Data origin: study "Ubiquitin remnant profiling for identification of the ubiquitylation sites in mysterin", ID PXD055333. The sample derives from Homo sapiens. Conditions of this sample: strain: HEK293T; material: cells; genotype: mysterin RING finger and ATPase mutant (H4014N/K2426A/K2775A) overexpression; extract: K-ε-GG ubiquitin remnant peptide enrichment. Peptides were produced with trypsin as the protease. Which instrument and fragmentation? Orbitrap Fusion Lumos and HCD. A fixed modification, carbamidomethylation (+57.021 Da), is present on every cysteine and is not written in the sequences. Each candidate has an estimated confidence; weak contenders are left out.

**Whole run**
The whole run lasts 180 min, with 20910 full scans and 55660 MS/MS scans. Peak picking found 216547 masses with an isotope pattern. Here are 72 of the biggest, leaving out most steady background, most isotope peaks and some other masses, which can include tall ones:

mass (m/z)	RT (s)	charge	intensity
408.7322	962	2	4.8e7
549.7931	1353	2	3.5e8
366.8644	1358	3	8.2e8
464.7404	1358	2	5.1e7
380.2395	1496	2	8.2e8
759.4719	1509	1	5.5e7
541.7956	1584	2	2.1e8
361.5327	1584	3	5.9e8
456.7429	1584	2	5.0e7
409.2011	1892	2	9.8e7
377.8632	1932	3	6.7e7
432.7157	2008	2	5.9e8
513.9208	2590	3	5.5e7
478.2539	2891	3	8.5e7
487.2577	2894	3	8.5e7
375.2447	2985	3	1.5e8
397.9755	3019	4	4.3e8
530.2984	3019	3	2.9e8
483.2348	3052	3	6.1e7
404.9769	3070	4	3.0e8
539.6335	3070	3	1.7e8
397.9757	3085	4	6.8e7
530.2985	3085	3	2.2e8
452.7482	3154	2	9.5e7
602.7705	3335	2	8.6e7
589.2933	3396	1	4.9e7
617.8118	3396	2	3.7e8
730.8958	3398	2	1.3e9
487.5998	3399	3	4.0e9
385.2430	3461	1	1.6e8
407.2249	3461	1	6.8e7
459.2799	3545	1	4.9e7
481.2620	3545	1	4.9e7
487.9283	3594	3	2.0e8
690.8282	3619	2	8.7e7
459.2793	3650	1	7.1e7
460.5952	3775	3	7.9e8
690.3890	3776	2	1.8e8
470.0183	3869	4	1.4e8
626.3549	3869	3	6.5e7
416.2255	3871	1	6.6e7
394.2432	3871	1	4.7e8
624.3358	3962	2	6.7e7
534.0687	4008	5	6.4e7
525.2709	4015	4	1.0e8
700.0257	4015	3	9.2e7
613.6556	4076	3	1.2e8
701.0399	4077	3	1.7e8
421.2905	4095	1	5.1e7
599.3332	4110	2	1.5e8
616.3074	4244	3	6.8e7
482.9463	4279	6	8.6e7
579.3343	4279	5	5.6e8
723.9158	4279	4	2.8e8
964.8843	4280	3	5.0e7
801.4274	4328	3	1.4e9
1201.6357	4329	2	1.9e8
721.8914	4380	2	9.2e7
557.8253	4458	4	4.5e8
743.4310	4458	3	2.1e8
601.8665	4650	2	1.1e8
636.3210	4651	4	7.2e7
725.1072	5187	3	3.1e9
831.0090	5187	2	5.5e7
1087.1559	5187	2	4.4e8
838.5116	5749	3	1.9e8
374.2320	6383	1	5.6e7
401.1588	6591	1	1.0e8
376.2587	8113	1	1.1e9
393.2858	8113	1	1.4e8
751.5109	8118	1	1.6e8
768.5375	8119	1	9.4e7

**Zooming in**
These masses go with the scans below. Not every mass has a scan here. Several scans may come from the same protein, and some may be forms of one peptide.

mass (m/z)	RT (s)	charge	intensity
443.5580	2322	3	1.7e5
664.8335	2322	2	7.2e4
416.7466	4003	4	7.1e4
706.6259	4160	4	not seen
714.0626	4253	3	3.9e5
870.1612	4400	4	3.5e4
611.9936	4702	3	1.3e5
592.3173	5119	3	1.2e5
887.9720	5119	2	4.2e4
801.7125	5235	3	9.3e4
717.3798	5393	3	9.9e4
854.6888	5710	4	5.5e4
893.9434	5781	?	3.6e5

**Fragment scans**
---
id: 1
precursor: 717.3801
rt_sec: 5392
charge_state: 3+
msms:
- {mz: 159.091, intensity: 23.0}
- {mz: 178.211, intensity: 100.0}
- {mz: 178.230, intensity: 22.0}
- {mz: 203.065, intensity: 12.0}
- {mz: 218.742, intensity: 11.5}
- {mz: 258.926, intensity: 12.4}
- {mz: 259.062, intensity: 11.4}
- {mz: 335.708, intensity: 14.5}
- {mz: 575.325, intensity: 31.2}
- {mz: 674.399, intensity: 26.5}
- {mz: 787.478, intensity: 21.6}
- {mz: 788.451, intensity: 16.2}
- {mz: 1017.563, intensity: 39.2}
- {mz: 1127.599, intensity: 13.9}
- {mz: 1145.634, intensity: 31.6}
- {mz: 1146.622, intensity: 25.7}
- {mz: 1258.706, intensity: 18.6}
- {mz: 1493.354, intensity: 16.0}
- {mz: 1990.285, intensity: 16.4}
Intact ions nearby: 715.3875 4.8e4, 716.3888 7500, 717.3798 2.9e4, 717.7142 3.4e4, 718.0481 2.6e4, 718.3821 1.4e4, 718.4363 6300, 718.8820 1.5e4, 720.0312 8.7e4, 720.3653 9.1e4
Sequences that fit: {"SDVWSFGILQTELVTK(gg)GR": 0.90}
What each peak is: 1017.563 (y8) | 1145.634 (y9) | 575.325 (y4) | 674.399 (y5) | 159.091 (imm(W)) | 787.478 (y6) | 1258.706 (y10) | 788.451 (y13(2+)) | 1127.599 (y9-H2O) | 203.065 (b2)

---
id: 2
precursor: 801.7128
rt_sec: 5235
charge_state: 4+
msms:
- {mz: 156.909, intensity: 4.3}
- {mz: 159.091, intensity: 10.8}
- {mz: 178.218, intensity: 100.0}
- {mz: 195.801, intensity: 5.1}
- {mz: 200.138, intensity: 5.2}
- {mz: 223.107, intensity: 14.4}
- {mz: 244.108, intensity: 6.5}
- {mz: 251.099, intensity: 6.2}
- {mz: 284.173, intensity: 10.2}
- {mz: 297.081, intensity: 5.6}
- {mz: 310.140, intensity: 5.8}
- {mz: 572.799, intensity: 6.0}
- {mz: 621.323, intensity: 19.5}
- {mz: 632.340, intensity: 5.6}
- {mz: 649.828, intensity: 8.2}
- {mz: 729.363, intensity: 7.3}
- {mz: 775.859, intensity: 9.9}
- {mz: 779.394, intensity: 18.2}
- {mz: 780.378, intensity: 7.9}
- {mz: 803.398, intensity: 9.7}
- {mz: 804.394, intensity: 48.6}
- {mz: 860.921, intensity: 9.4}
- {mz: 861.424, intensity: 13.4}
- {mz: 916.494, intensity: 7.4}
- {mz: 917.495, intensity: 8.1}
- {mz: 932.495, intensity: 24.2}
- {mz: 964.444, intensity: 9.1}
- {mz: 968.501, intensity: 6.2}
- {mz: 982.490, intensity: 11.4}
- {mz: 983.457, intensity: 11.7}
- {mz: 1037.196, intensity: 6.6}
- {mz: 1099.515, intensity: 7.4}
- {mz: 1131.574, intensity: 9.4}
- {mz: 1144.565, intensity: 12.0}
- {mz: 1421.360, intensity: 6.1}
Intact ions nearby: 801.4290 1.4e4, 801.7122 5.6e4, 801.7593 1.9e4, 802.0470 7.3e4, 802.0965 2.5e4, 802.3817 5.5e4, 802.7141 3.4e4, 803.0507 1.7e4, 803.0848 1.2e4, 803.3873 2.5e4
Sequences that fit: no peptide assigned

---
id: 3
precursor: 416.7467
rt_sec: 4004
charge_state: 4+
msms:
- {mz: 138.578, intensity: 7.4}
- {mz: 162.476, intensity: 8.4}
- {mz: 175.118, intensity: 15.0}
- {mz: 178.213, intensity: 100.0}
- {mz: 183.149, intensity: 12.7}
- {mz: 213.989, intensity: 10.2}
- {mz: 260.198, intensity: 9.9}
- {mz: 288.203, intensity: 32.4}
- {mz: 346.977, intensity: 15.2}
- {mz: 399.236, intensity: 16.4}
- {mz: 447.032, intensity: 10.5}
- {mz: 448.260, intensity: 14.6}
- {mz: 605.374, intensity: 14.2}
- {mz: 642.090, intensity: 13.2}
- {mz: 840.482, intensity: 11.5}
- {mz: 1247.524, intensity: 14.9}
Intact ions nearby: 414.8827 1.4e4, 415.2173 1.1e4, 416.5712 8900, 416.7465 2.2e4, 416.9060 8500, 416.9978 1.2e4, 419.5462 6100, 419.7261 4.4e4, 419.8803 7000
Sequences that fit: {"REILK(gg)FAQYLLR": 0.65, "something else": 0.35}
What each peak is: 288.203 (y2) | 399.236 (b3) | 175.118 (y1)

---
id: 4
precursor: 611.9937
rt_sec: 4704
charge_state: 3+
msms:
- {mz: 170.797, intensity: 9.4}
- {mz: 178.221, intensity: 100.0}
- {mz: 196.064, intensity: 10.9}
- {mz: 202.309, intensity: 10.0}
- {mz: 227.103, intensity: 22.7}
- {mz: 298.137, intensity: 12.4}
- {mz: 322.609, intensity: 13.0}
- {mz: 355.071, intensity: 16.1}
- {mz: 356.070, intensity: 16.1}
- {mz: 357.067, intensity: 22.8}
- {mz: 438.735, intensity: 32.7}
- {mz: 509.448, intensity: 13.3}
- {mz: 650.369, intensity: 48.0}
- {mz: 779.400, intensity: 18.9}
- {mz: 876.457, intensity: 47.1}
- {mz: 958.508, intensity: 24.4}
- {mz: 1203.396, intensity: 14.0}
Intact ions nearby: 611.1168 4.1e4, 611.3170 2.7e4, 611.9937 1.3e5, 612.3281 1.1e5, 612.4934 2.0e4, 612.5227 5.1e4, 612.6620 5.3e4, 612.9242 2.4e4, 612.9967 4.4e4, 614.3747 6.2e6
Sequences that fit: {"FPIK(gg)WTAPEAALYGR": 0.60, "something else": 0.40}
What each peak is: 650.369 (y6) | 876.457 (y8) | 438.735 (y8(2+)) | 958.508 (b7) | 779.400 (y7) | 298.137 (int. APE)

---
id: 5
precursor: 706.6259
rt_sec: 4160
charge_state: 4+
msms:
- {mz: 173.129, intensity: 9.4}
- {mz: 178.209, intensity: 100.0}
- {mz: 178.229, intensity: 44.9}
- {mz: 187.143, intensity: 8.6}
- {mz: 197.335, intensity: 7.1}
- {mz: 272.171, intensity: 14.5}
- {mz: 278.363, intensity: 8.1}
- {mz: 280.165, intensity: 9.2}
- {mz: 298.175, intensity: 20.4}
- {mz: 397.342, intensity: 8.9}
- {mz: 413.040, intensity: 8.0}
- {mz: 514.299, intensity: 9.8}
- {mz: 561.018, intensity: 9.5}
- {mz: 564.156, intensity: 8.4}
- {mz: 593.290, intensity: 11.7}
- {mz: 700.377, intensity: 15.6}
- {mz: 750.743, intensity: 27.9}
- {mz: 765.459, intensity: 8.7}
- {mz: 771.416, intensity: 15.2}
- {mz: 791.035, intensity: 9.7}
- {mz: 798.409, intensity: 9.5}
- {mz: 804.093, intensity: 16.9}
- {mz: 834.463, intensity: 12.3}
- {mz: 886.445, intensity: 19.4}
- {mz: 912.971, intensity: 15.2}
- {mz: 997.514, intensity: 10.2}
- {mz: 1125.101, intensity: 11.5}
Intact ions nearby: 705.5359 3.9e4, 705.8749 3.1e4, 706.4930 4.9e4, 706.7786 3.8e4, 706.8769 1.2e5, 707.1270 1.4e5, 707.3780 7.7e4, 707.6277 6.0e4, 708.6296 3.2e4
Sequences that fit: {"LTTVCPTVKPQTQGLAK(gg)DAWEIPR": 0.70, "LTTVCPTVK(gg)PQTQGLAKDAWEIPR": 0.20}
Localization is not certain.
What each peak is (top candidate): 298.175 (b3-H2O) | 886.445 (y7) | 700.377 (y5) | 771.416 (y6) | 272.171 (y2) | 1125.101 (y19(2+)) | 514.299 (y4) | 187.143 (a2)

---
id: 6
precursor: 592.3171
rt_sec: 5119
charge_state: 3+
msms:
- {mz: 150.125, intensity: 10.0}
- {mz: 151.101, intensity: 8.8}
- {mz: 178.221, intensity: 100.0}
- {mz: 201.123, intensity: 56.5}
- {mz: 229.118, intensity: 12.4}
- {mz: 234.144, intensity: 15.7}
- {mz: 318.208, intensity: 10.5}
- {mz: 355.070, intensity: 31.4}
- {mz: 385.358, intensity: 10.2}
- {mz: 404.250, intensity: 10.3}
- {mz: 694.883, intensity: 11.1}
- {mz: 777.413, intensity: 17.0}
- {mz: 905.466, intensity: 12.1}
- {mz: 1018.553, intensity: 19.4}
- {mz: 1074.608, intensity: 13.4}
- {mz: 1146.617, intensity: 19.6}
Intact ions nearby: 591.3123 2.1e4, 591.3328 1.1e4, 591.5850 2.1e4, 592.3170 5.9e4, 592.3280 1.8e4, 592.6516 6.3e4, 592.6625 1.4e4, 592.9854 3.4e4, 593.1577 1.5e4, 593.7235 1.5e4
Sequences that fit: {"DLSAK(gg)QLQEMLGLSK": 0.99}
What each peak is: 201.123 (a2) | 1146.617 (y10) | 1018.553 (y9) | 777.413 (y7) | 234.144 (y2) | 229.118 (b2) | 905.466 (y8) | 694.883 (y11(2+)) | 404.250 (y4)

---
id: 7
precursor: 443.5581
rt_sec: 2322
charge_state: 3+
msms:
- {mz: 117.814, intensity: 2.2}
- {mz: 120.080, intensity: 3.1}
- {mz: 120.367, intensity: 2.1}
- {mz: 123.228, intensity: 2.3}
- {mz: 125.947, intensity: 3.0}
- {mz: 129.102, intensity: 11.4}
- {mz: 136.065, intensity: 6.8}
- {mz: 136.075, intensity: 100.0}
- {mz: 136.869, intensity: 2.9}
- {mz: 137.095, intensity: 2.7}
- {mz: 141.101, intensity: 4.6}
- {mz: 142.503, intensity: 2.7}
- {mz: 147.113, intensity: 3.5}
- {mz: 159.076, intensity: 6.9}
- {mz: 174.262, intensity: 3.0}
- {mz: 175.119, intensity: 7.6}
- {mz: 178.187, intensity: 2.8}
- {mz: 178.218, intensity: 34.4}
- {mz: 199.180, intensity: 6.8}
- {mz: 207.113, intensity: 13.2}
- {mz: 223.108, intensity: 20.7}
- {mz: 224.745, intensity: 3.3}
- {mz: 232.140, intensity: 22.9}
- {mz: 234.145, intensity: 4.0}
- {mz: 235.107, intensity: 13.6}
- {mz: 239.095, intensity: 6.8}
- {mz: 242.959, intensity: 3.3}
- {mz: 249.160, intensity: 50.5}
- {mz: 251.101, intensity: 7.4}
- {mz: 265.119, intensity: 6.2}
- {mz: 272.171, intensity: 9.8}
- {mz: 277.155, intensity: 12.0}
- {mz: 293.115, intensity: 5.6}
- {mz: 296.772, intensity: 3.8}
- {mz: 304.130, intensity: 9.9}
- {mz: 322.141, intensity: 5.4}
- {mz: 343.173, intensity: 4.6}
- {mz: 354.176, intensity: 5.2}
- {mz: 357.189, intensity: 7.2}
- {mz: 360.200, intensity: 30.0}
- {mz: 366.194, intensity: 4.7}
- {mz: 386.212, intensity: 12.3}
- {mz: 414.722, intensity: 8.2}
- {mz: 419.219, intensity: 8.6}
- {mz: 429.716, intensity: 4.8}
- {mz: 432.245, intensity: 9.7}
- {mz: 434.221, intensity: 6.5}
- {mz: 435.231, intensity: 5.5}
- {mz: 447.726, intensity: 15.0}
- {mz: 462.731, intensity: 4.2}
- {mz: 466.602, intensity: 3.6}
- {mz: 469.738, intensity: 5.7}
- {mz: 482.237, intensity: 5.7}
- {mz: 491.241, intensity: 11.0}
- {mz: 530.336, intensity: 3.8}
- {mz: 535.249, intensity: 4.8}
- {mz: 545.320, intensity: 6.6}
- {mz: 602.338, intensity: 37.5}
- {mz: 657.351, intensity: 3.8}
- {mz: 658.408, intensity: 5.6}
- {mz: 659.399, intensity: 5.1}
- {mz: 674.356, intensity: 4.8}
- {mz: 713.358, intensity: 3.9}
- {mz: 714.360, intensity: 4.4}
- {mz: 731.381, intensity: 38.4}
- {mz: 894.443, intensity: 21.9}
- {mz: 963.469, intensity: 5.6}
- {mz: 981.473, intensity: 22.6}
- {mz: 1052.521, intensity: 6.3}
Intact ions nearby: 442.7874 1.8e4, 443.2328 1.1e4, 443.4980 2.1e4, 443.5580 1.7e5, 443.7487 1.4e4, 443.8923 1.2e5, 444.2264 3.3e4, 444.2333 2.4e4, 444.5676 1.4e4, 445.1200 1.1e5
Sequences that fit: {"LYASYEK(gg)QGR": 0.99}
What each peak is: 136.075 (imm(Y)) | 249.160 (a2) | 731.381 (y5) | 602.338 (y4) | 360.200 (y3) | 232.140 (y2) | 981.473 (y7) | 894.443 (y6) | 223.108 (int. SY-CO) | 447.726 (y6(2+)) | 235.107 (int. YA) | 207.113 (int. YA-CO) | 277.155 (b2) | 491.241 (y7(2+)) | 304.130 (int. YAS-H2O) | 175.119 (y1) | 251.101 (int. SY) | 357.189 (y5-H2O(2+)) | 159.076 (int. AS) | 1052.521 (y8) | 265.119 (int. YE-CO) | 482.237 (y7-H2O(2+)) | 963.469 (y7-H2O) | 293.115 (int. YE) | 322.141 (int. YAS) | 535.249 (int. YEK(gg)) | 366.194 (y5(2+)) | 343.173 (y3-NH3) | 714.360 (y5-NH3)

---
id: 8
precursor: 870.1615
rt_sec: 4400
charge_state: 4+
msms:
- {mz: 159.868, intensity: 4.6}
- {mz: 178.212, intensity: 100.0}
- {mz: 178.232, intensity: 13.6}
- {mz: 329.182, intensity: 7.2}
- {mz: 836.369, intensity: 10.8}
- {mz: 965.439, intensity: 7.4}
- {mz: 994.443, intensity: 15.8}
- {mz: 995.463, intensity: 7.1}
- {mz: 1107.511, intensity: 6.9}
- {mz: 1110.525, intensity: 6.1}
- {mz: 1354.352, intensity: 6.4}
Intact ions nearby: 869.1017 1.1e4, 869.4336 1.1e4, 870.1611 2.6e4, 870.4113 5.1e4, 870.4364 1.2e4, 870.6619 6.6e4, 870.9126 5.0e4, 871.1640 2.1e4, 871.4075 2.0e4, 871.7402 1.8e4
Sequences that fit: {"ISGAIGPCVSLNSK(gg)GPCVSENEIGTGGTCQWK": 0.60, "something else": 0.40}
What each peak is: 994.443 (y9) | 836.369 (y7) | 329.182 (b4) | 1107.511 (y10)

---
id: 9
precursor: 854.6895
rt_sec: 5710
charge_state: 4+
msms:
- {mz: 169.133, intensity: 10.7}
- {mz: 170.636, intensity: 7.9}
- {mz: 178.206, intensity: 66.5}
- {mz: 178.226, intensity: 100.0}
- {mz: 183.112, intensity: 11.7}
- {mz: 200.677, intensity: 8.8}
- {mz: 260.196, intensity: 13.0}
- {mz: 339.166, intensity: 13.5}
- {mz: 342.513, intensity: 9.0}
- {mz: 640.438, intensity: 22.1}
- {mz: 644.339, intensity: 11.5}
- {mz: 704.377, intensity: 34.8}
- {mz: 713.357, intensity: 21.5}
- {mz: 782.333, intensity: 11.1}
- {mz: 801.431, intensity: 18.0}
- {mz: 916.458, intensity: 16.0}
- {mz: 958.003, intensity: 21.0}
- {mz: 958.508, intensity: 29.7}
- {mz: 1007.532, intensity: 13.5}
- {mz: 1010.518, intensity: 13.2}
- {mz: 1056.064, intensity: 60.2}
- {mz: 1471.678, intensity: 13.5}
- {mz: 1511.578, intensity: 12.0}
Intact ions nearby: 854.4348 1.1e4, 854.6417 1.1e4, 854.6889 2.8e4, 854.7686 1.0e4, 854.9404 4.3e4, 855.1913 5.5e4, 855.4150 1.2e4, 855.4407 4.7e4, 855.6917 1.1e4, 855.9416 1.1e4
Sequences that fit: {"EVQQK(gg)YNMGLPVDFDQYNELHLPAVILK": 0.60, "something else": 0.40}
What each peak is: 1056.064 (y18(2+)) | 704.377 (y18(3+)) | 958.508 (y16(2+) M+1) | 640.438 (y6) | 958.003 (y16(2+)) | 1007.532 (y17(2+)) | 339.166 (b3-H2O) | 260.196 (y2)

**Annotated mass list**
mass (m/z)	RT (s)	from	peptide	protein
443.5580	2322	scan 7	LYASYEK(gg)QGR	RRM1
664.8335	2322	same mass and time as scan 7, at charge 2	LYASYEK(gg)QGR	RRM1
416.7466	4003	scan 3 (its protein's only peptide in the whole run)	REILK(gg)FAQYLLR (uncertain)	KCNIP4, if the peptide is right (rests on one peptide)
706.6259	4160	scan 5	LTTVCPTVKPQTQGLAK(gg)DAWEIPR (site uncertain)	YES1
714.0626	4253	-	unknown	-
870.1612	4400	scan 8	ISGAIGPCVSLNSK(gg)GPCVSENEIGTGGTCQWK (uncertain)	SEC23A, if the peptide is right
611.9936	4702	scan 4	FPIK(gg)WTAPEAALYGR (uncertain)	YES1 (or a close relative), if the peptide is right
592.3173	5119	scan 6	DLSAK(gg)QLQEMLGLSK	SEC23A
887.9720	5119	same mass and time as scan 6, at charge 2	DLSAK(gg)QLQEMLGLSK	SEC23A
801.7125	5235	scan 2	unknown	-
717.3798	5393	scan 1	SDVWSFGILQTELVTK(gg)GR	YES1
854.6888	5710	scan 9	EVQQK(gg)YNMGLPVDFDQYNELHLPAVILK (uncertain)	ARHGAP1, if the peptide is right
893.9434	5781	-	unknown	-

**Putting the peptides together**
- Scans 1 and 5: 2 peptides of Tyrosine-protein kinase Yes (YES1, P07947). These scans cover residues 251-274 and 453-470 of its 543 residues. Scan 4 may belong here too.